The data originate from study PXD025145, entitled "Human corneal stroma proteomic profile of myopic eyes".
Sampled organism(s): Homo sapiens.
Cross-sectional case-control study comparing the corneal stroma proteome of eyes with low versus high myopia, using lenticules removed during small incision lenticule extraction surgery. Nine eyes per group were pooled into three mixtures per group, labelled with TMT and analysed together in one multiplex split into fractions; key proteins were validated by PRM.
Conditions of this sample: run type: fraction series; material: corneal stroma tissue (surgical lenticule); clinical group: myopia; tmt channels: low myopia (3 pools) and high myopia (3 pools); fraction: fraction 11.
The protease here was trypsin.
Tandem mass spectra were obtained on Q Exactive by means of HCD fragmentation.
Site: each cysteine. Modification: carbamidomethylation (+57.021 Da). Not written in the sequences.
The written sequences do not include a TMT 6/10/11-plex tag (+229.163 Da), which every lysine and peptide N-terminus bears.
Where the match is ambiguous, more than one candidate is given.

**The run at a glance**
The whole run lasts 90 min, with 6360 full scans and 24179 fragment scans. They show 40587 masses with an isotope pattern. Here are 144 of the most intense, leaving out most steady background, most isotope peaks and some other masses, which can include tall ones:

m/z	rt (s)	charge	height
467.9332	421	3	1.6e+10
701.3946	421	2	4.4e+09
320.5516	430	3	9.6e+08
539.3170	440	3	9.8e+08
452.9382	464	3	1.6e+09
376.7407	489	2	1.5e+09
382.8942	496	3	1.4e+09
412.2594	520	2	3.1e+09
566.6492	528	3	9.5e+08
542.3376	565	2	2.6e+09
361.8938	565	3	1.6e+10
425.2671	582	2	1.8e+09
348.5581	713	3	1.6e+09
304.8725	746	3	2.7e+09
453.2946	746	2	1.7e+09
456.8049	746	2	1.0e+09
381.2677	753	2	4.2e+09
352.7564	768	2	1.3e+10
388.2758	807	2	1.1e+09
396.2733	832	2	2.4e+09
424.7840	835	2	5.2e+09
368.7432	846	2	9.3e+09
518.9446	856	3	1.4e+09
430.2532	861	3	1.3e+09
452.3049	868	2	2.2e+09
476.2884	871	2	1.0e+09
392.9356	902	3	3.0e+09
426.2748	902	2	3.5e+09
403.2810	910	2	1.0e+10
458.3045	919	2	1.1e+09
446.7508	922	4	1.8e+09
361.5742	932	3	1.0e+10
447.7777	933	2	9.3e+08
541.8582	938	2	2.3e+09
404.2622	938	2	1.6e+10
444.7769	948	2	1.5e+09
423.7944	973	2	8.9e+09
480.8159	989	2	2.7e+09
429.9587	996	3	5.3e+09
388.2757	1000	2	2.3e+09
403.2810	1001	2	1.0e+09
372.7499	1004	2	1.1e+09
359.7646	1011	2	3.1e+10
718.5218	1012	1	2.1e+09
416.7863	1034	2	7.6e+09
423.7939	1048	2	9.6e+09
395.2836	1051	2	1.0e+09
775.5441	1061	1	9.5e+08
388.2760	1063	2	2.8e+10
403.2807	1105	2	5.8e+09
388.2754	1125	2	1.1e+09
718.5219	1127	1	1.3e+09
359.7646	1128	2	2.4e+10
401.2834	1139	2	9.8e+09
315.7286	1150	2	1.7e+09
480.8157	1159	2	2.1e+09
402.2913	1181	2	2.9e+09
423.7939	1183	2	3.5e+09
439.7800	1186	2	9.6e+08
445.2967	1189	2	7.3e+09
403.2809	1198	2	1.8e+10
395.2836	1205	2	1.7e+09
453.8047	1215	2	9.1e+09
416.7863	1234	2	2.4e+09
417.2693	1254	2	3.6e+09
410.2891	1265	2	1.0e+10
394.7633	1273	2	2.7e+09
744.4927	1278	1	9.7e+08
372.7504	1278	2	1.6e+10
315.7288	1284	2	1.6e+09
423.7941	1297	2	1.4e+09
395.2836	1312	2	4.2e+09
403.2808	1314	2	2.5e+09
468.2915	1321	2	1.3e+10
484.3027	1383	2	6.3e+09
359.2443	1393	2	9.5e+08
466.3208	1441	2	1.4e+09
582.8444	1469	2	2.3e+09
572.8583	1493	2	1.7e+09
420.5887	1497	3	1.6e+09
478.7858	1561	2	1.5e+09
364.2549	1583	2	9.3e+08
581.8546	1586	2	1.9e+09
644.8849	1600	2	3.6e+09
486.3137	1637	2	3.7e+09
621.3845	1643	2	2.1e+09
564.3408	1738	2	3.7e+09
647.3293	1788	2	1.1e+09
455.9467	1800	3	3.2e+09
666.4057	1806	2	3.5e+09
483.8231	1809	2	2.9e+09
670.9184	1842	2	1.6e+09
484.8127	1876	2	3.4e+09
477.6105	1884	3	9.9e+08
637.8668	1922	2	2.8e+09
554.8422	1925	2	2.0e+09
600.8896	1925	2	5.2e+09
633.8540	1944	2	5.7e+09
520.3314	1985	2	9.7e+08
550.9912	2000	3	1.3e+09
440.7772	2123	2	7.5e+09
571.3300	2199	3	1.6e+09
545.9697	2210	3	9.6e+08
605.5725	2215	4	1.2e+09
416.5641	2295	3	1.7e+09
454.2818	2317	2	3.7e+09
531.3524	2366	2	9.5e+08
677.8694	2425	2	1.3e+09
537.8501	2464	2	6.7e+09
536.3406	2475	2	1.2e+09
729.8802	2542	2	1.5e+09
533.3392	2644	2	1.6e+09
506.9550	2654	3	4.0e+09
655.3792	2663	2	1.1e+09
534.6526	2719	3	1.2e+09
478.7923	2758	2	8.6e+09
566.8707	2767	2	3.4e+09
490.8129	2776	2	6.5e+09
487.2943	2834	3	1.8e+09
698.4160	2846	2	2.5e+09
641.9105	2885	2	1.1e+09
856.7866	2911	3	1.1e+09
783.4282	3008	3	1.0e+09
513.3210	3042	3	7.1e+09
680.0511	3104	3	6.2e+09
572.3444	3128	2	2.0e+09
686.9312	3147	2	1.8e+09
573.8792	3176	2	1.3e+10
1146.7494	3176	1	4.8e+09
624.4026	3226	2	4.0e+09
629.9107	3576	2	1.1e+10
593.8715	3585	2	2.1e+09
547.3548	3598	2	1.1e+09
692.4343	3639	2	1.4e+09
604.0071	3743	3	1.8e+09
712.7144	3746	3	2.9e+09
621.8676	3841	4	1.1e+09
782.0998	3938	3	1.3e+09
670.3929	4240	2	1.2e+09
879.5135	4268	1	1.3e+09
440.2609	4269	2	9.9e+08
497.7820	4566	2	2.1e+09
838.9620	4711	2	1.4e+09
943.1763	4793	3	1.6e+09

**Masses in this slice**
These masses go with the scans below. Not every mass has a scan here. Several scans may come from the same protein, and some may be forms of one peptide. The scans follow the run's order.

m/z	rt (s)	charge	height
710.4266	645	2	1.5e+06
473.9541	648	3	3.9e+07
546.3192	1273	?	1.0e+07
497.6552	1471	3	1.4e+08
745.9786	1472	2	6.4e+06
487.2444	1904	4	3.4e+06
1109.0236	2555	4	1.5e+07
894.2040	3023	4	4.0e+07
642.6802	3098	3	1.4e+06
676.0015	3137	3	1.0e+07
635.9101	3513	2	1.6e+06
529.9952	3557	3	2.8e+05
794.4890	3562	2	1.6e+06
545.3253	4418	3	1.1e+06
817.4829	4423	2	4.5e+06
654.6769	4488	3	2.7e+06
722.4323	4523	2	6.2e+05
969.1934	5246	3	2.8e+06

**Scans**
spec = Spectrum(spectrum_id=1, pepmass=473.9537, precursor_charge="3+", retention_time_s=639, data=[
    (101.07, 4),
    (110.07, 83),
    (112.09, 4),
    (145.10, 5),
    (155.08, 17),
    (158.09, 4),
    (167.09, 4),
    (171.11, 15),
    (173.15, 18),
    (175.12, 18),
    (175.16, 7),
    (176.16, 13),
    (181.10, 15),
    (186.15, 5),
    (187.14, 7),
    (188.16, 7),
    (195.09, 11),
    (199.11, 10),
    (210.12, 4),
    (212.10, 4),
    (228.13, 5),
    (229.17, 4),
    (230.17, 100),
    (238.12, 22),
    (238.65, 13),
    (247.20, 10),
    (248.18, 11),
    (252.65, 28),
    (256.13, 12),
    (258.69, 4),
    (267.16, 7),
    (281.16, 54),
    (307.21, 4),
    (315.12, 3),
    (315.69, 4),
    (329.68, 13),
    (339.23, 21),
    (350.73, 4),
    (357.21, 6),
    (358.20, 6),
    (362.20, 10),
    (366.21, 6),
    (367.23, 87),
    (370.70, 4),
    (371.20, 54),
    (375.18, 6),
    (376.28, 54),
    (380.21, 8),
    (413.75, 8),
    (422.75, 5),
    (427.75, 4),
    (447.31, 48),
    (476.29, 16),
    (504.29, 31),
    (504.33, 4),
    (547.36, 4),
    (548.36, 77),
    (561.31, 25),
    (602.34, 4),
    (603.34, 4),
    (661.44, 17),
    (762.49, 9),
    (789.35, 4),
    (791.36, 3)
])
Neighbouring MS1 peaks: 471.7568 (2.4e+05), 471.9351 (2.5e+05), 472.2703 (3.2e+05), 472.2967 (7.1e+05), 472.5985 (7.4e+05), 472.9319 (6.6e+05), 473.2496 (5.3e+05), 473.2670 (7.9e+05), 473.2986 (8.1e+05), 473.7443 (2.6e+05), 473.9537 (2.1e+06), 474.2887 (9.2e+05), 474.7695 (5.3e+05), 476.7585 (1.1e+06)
Top candidate: HHGPTITAK (high, 99%)
Interpreted peaks: 110.07 immonium H, 155.08 int GP, 167.09 int HG-CO, 171.11 int PT-CO, 181.10 int PT-H2O, 195.09 int HG, 199.11 int PT, 230.17 intact tag, 238.12 int GPT-H2O, 252.65 b2++, 256.13 int GPT, 281.16 b3++, 329.68 b4++, 339.23 a1, 367.23 b1, 371.20 b5-H2O++, 376.28 y1, 380.21 b5++, 427.75 b6-H2O++, 447.31 y2, 476.29 a2, 504.29 b2, 548.36 y3, 561.31 b3, 661.44 y4, 762.49 y5

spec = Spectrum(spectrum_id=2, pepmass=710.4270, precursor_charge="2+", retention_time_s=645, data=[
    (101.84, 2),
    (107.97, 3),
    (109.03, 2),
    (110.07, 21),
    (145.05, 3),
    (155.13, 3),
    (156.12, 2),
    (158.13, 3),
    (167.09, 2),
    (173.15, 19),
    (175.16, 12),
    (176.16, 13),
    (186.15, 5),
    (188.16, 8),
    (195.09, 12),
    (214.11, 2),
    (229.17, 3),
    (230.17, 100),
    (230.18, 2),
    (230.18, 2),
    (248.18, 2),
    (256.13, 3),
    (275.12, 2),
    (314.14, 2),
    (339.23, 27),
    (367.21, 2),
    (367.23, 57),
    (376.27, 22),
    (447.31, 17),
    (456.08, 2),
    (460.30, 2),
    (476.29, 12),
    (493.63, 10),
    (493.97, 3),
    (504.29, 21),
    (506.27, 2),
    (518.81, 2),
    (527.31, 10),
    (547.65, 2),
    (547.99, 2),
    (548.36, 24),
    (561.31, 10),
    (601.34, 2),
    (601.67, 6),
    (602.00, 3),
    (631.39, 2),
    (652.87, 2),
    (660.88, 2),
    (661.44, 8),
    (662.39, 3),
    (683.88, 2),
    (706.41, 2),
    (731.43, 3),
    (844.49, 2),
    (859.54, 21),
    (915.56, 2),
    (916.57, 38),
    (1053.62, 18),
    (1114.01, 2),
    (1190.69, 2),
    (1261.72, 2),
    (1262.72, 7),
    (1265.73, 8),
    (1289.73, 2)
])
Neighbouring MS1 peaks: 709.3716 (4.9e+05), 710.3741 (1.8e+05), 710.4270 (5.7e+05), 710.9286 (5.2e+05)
Same neutral mass as scan 1, at another charge and at about the same time. The peaks in common include that scan's b1, b2, b3, y1, y2, y3 and y4.
Top candidate: HHGPTITAK (high, 99%)
Interpreted peaks: 110.07 immonium H, 167.09 int HG-CO, 195.09 int HG, 230.17 intact tag, 256.13 int GPT, 339.23 a1, 367.23 b1, 376.27 y1, 447.31 y2, 476.29 a2, 504.29 b2, 527.31 y8++, 548.36 y3, 561.31 b3, 661.44 y4, 859.54 y6, 916.57 y7, 1053.62 y8

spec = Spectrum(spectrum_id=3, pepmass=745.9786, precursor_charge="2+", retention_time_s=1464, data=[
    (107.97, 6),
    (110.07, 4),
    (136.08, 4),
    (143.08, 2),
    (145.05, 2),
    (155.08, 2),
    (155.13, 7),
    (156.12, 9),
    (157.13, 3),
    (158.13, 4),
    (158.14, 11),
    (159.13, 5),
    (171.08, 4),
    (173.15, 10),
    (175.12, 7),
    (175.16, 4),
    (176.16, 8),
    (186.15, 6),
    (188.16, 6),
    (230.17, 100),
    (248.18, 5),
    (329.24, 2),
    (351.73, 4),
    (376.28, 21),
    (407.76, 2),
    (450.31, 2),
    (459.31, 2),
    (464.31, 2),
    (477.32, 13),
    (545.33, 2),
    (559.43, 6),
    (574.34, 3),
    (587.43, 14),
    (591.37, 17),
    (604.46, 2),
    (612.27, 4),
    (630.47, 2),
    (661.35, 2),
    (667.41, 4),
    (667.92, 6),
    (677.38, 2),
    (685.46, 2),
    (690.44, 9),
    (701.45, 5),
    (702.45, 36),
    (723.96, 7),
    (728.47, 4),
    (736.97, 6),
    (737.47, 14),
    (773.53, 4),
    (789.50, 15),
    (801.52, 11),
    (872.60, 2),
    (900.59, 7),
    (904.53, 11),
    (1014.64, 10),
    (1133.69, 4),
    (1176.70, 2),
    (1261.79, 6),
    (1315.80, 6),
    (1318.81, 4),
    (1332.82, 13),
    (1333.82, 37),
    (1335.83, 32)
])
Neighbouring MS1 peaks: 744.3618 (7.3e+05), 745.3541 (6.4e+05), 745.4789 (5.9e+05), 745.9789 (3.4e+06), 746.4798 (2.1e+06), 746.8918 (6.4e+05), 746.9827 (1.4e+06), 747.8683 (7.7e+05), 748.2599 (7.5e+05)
Top candidate: KDVVNTK (high, 99%)
Interpreted peaks: 230.17 intact tag, 376.28 y1, 459.31 y2-H2O, 477.32 y2, 559.43 a1, 574.34 y3-NH3, 587.43 b1, 591.37 y3, 690.44 y4, 702.45 b2, 736.97 precursor-H2O++, 737.47 precursor-NH3++, 773.53 a3, 789.50 y5, 801.52 b3, 872.60 a4, 900.59 b4, 904.53 y6, 1014.64 b5

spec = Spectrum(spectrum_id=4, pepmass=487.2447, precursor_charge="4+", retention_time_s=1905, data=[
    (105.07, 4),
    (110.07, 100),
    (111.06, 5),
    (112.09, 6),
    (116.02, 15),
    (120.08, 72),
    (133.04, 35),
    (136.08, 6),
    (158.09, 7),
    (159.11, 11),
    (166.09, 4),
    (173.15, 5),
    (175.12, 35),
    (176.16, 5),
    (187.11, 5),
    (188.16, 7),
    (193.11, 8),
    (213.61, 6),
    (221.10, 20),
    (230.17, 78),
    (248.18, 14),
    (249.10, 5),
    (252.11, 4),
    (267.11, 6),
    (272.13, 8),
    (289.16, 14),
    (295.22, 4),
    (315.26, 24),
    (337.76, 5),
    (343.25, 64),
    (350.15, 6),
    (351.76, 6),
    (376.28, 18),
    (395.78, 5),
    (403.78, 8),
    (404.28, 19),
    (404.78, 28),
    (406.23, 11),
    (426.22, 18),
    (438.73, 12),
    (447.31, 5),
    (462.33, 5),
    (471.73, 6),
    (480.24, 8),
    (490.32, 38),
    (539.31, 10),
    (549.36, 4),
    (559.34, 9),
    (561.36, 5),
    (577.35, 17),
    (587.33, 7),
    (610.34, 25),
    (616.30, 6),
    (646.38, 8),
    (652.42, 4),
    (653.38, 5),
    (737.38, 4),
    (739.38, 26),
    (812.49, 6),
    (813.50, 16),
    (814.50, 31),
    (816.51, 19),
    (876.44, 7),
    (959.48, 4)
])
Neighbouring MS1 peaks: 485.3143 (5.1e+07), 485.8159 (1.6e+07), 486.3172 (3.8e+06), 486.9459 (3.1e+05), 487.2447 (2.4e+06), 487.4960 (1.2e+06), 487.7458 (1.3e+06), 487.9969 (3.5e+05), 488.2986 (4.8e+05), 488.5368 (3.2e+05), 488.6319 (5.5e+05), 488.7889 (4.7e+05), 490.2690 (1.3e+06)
Top candidate: IFSCSVM(ox)HEALHNR (high, 99%)
Interpreted peaks: 110.07 immonium H, 112.09 immonium R-NH3, 120.08 immonium F, 133.04 immonium C(cam), 158.09 y1-NH3, 159.11 int SV-CO, 175.12 y1, 187.11 int SV, 213.61 y3++, 230.17 intact tag, 249.10 int HE-H2O, 252.11 int HN, 267.11 int HE, 272.13 y2-NH3, 289.16 y2, 315.26 a1, 343.25 b1, 426.22 y3, 438.73 y7++, 462.33 a2, 490.32 b2, 539.31 y4, 549.36 a3, 559.34 b3-H2O, 577.35 b3, 610.34 y5, 737.38 b4, 739.38 y6, 876.44 y7, 959.48 y8-CH4SO

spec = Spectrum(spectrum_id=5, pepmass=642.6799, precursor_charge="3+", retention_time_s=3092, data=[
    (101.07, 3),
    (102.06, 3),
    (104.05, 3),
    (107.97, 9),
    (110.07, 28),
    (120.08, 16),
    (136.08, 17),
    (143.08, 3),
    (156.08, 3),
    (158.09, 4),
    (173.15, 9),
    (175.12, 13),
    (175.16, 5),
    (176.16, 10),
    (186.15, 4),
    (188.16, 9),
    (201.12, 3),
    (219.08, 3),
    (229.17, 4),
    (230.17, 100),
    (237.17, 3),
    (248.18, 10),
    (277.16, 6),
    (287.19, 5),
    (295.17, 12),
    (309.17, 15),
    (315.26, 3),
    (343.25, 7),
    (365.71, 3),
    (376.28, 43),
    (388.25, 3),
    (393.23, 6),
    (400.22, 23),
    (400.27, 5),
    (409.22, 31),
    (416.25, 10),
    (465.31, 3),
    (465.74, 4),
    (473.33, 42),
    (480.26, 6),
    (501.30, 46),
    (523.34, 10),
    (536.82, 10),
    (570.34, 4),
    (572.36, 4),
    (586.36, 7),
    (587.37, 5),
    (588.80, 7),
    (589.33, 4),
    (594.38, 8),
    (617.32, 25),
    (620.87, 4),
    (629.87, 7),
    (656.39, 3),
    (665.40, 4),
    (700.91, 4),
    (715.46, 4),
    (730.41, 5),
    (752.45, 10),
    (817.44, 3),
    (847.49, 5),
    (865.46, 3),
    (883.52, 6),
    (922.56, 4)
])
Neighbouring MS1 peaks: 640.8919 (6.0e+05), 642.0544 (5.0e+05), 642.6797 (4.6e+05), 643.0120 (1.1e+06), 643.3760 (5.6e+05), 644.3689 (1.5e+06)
Top candidate: YSHISMLDYNPK (high, 99%)
Interpreted peaks: 104.05 immonium M, 110.07 immonium H, 136.08 immonium Y, 201.12 int IS, 219.08 int SM, 230.17 intact tag, 237.17 y2++, 309.17 b3++, 365.71 b4++, 376.28 y1, 393.23 b1, 400.22 b5-H2O++, 409.22 b5++, 465.74 b6-H2O++, 473.33 y2, 480.26 b2, 570.34 y3-NH3, 587.37 y3, 588.80 b8++, 589.33 a3, 617.32 b3, 730.41 b4, 817.44 b5, 865.46 y5

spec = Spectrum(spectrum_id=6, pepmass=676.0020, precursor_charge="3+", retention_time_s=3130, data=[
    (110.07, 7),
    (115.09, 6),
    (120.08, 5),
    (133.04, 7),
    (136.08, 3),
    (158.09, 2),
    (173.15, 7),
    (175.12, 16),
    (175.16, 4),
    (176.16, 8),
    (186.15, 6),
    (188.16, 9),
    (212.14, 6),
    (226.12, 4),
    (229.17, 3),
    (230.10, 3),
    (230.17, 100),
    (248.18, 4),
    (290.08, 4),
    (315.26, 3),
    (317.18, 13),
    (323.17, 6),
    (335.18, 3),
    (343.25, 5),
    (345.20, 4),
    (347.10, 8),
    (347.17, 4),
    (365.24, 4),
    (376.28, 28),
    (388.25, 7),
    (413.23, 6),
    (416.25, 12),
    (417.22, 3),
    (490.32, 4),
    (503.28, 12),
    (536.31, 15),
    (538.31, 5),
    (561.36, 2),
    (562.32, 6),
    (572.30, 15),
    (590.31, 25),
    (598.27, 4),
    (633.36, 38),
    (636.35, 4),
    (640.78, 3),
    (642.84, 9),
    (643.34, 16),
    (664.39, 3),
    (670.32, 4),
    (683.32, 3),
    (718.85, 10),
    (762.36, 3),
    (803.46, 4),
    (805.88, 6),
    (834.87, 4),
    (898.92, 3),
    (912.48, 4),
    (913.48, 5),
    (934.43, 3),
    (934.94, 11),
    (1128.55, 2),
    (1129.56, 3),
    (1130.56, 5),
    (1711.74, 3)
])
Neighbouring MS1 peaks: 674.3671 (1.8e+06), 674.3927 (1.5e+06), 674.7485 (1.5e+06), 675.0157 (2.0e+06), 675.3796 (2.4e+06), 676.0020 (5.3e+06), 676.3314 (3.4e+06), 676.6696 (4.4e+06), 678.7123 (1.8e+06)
Top candidate: WSSPPQCEGLPCK plus a sodium ion in place of a proton (+21.982 Da), site not determined (fairly high, 90%)
Interpreted peaks: 133.04 immonium C(cam), 230.17 intact tag, 317.18 y3++, 323.17 int PPQ, 376.28 y1, 388.25 a1, 416.25 b1, 503.28 b2, 536.31 y2, 562.32 a3, 572.30 b3-H2O, 590.31 b3, 633.36 y3, 670.32 y9++, 718.85 y10++, 762.36 y11++, 803.46 y5, 805.88 y12++, 912.48 b6, 913.48 b6 M+1

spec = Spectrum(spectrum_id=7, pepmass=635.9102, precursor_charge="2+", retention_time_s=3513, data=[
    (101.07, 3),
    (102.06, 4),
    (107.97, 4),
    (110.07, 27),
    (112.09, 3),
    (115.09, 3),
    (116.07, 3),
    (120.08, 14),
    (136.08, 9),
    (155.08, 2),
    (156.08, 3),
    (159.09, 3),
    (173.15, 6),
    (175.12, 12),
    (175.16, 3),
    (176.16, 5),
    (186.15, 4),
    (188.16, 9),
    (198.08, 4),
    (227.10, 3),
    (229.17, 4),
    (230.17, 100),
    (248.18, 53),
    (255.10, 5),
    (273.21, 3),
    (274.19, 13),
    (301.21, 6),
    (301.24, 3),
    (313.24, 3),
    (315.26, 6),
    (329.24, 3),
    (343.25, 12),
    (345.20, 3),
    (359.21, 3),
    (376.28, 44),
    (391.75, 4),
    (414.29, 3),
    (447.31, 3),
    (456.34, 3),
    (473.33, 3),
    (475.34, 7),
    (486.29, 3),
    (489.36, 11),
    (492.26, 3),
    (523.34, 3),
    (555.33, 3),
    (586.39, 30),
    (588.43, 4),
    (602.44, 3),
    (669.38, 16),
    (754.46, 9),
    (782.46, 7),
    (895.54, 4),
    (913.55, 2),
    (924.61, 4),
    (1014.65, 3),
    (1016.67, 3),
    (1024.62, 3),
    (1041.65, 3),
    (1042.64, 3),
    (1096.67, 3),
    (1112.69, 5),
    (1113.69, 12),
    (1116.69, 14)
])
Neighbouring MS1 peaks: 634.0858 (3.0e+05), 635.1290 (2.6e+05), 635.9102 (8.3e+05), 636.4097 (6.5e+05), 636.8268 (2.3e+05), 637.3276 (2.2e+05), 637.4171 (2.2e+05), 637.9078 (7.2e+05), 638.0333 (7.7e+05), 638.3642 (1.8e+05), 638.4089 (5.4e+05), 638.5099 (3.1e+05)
Top candidate: LDPNLLK (fairly high, 90%)
Interpreted peaks: 230.17 intact tag, 315.26 a1, 343.25 b1, 376.28 y1, 489.36 y2, 555.33 b3, 602.44 y3, 669.38 b4, 754.46 a5, 782.46 b5, 895.54 b6

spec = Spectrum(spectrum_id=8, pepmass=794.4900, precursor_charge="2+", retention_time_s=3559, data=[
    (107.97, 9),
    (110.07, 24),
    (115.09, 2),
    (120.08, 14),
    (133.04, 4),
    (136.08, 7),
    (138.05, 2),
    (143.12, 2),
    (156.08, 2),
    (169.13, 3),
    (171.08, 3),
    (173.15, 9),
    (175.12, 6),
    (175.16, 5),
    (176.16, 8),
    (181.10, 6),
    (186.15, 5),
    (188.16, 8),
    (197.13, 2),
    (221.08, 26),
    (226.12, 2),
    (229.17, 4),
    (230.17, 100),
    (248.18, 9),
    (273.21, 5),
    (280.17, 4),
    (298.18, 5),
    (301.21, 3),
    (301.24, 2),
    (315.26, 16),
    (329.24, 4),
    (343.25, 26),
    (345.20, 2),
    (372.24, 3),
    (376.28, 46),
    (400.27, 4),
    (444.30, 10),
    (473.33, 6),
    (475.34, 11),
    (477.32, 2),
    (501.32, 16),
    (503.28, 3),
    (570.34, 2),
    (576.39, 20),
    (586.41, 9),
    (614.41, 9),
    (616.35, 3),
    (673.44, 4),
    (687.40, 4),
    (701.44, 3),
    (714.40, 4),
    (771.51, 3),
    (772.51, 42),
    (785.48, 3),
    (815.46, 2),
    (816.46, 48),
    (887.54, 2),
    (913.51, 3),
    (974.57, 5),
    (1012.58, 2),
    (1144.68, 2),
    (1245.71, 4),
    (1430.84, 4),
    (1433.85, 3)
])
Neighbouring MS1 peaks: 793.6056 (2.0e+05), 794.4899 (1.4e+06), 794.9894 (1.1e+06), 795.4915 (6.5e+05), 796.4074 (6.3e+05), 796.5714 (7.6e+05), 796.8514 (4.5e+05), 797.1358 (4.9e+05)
Top candidate: LTGISDPVTVK (high, 99%)
Interpreted peaks: 169.13 int PV-CO, 197.13 int PV, 230.17 intact tag, 280.17 int PVT-H2O, 298.18 int PVT, 315.26 a1, 343.25 b1, 376.28 y1, 444.30 b2, 473.33 a3, 475.34 y2, 501.32 b3, 576.39 y3, 586.41 a4, 614.41 b4, 673.44 a5, 701.44 b5, 772.51 y5, 785.48 precursor-H2O++, 816.46 b6, 887.54 y6, 913.51 b7, 974.57 y7, 1012.58 b8, 1144.68 y9, 1245.71 y10

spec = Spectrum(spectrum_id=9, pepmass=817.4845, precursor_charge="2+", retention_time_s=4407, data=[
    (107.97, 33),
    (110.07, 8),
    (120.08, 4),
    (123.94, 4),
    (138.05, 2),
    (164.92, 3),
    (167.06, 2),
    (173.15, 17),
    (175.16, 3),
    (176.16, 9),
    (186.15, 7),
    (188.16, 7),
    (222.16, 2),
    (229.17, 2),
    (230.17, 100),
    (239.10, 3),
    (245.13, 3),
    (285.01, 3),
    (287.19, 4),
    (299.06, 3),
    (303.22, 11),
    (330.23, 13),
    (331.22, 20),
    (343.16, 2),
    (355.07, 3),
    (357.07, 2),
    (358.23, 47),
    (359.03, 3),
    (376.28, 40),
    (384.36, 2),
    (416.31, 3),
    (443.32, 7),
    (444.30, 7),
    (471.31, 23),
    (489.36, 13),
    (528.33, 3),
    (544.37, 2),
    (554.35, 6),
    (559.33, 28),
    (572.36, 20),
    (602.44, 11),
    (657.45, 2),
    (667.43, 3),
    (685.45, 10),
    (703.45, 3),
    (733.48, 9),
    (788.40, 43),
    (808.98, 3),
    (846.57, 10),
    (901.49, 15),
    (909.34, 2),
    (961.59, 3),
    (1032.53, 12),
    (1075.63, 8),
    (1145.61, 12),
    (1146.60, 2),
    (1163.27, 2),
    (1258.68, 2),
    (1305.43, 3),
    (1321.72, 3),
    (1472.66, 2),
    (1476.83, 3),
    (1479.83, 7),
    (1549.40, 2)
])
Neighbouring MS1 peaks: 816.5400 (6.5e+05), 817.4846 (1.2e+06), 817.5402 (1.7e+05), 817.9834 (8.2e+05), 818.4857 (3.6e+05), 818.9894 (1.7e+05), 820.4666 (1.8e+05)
Top candidate: TLN(deam)NDIMLIK (high, 99%)
Interpreted peaks: 230.17 intact tag, 303.22 a1, 331.22 b1, 343.16 int LN(deam)N, 376.28 y1, 416.31 a2, 444.30 b2, 489.36 y2, 559.33 b3, 602.44 y3, 733.48 y4, 788.40 b5, 808.98 precursor-NH3++, 846.57 y5, 901.49 b6, 961.59 y6, 1032.53 b7, 1075.63 y7, 1145.61 b8, 1258.68 b9

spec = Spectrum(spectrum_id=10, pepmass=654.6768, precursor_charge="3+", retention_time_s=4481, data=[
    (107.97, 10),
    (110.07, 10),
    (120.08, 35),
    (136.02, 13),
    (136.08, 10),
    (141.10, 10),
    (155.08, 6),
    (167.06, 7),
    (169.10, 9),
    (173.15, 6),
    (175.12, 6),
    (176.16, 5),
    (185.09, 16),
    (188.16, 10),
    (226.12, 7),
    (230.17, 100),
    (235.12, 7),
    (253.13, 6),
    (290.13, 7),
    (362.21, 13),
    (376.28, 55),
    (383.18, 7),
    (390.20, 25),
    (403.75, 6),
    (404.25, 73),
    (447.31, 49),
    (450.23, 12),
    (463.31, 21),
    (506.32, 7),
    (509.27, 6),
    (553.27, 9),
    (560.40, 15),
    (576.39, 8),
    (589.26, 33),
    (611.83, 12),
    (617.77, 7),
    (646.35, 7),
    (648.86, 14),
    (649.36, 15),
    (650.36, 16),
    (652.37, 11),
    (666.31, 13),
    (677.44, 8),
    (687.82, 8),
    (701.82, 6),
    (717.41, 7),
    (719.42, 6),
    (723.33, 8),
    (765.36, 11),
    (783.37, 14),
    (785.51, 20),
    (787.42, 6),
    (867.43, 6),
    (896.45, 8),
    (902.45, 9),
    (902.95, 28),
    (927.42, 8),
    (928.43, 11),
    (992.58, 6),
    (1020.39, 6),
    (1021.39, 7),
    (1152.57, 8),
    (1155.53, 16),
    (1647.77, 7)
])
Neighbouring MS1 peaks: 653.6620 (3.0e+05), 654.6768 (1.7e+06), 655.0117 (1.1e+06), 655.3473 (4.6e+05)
Top candidate: CFEGFGIDGPAIAK and a sodium ion in place of a proton (+21.982 Da), position not fixed by the fragments (fairly high, 90%)
Interpreted peaks: 120.08 immonium F, 226.12 int GPA, 230.17 intact tag, 362.21 a1, 376.28 y1, 390.20 b1, 447.31 y2, 509.27 a2, 560.40 y3, 611.83 y10-NH3++, 648.86 y11++, 649.36 y11++ M+1, 666.31 b3, 723.33 b4, 785.51 y6, 927.42 b6

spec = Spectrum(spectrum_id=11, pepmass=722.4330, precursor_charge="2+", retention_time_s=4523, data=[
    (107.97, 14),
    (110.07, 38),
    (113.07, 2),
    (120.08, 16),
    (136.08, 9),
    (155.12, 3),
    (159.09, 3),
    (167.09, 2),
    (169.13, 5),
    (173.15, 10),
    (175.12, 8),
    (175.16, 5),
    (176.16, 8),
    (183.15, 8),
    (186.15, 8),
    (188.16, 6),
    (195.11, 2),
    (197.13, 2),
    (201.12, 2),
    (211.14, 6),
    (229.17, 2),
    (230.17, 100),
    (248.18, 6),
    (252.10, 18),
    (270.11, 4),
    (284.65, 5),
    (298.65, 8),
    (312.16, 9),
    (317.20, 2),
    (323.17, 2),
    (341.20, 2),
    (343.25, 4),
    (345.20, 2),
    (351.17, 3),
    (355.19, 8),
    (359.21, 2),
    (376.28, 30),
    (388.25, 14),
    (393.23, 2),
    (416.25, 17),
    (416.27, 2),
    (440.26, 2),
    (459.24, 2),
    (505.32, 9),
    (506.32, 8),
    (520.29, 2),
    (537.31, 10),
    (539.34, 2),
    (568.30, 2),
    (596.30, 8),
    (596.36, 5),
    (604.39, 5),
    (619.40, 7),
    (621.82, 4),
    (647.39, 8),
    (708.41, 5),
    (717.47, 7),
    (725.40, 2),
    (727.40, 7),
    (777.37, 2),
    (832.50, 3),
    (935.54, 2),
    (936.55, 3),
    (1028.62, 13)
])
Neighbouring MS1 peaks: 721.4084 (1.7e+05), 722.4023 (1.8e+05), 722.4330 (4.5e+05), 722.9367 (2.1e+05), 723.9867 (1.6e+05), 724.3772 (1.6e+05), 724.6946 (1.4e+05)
Top candidate: WPVDLVEK (fairly high, 90%)
Interpreted peaks: 159.09 immonium W, 230.17 intact tag, 312.16 int PVD, 376.28 y1, 388.25 a1, 416.25 b1, 505.32 y2, 604.39 y3, 717.47 y4, 727.40 b4, 832.50 y5, 1028.62 y7

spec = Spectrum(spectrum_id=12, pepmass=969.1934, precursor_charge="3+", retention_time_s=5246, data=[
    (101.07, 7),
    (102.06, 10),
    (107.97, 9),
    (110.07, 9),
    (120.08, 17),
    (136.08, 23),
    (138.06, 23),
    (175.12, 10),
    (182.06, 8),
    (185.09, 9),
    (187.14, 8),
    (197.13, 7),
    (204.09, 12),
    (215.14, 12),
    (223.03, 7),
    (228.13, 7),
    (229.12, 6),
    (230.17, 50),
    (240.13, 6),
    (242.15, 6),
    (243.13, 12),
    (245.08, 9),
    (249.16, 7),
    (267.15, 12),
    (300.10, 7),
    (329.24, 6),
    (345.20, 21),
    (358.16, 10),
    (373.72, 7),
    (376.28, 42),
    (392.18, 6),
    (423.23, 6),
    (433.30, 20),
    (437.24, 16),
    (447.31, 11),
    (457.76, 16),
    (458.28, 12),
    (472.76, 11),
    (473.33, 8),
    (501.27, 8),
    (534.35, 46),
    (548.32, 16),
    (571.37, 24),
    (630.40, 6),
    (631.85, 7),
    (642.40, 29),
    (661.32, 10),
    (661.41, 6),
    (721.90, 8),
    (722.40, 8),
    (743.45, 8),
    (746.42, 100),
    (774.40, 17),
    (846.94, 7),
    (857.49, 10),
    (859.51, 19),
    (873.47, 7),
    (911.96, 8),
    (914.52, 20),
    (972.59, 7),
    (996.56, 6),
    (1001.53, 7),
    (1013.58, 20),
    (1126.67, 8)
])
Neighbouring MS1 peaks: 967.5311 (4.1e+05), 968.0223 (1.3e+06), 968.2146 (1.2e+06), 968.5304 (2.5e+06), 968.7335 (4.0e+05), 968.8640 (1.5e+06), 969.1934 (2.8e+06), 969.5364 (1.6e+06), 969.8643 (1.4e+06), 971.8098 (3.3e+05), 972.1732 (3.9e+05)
Top candidate: not identified

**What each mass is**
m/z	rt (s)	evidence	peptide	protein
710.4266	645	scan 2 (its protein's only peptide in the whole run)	HHGPTITAK	AMBP (rests on one peptide)
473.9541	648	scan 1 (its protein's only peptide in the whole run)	HHGPTITAK	AMBP (rests on one peptide)
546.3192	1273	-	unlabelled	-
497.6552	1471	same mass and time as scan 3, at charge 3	KDVVNTK	CLEC3B
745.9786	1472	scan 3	KDVVNTK	CLEC3B
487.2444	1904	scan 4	IFSCSVM(ox)HEALHNR	IGHG3
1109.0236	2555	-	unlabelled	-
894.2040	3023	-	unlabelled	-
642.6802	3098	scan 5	YSHISMLDYNPK	OLFM1
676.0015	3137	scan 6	WSSPPQCEGLPCK and a sodium ion in place of a proton (+21.982 Da), position not fixed by the fragments	CFH
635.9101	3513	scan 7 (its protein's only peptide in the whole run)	LDPNLLK	ARHGAP5 (rests on one peptide)
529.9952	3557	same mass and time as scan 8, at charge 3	LTGISDPVTVK	OLFM1
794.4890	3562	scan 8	LTGISDPVTVK	OLFM1
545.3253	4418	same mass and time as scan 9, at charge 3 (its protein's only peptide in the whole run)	TLN(deam)NDIMLIK	PRSS1 (rests on one peptide)
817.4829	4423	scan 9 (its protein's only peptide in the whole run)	TLN(deam)NDIMLIK	PRSS1 (rests on one peptide)
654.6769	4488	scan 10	CFEGFGIDGPAIAK + a sodium ion in place of a proton (+21.982 Da) (site open)	CFH
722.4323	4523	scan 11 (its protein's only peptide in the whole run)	WPVDLVEK	PYGL (rests on one peptide)
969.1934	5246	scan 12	unlabelled	-

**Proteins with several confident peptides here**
- Scans 5 and 8: 2 peptides of Noelin (OLFM1, Q99784). These scans cover residues 230-240 and 446-457 of its 485 residues.
- Scans 6 and 10: 2 peptides of Complement factor H (CFH, P08603). These scans cover residues 920-932 and 959-972 of its 1231 residues.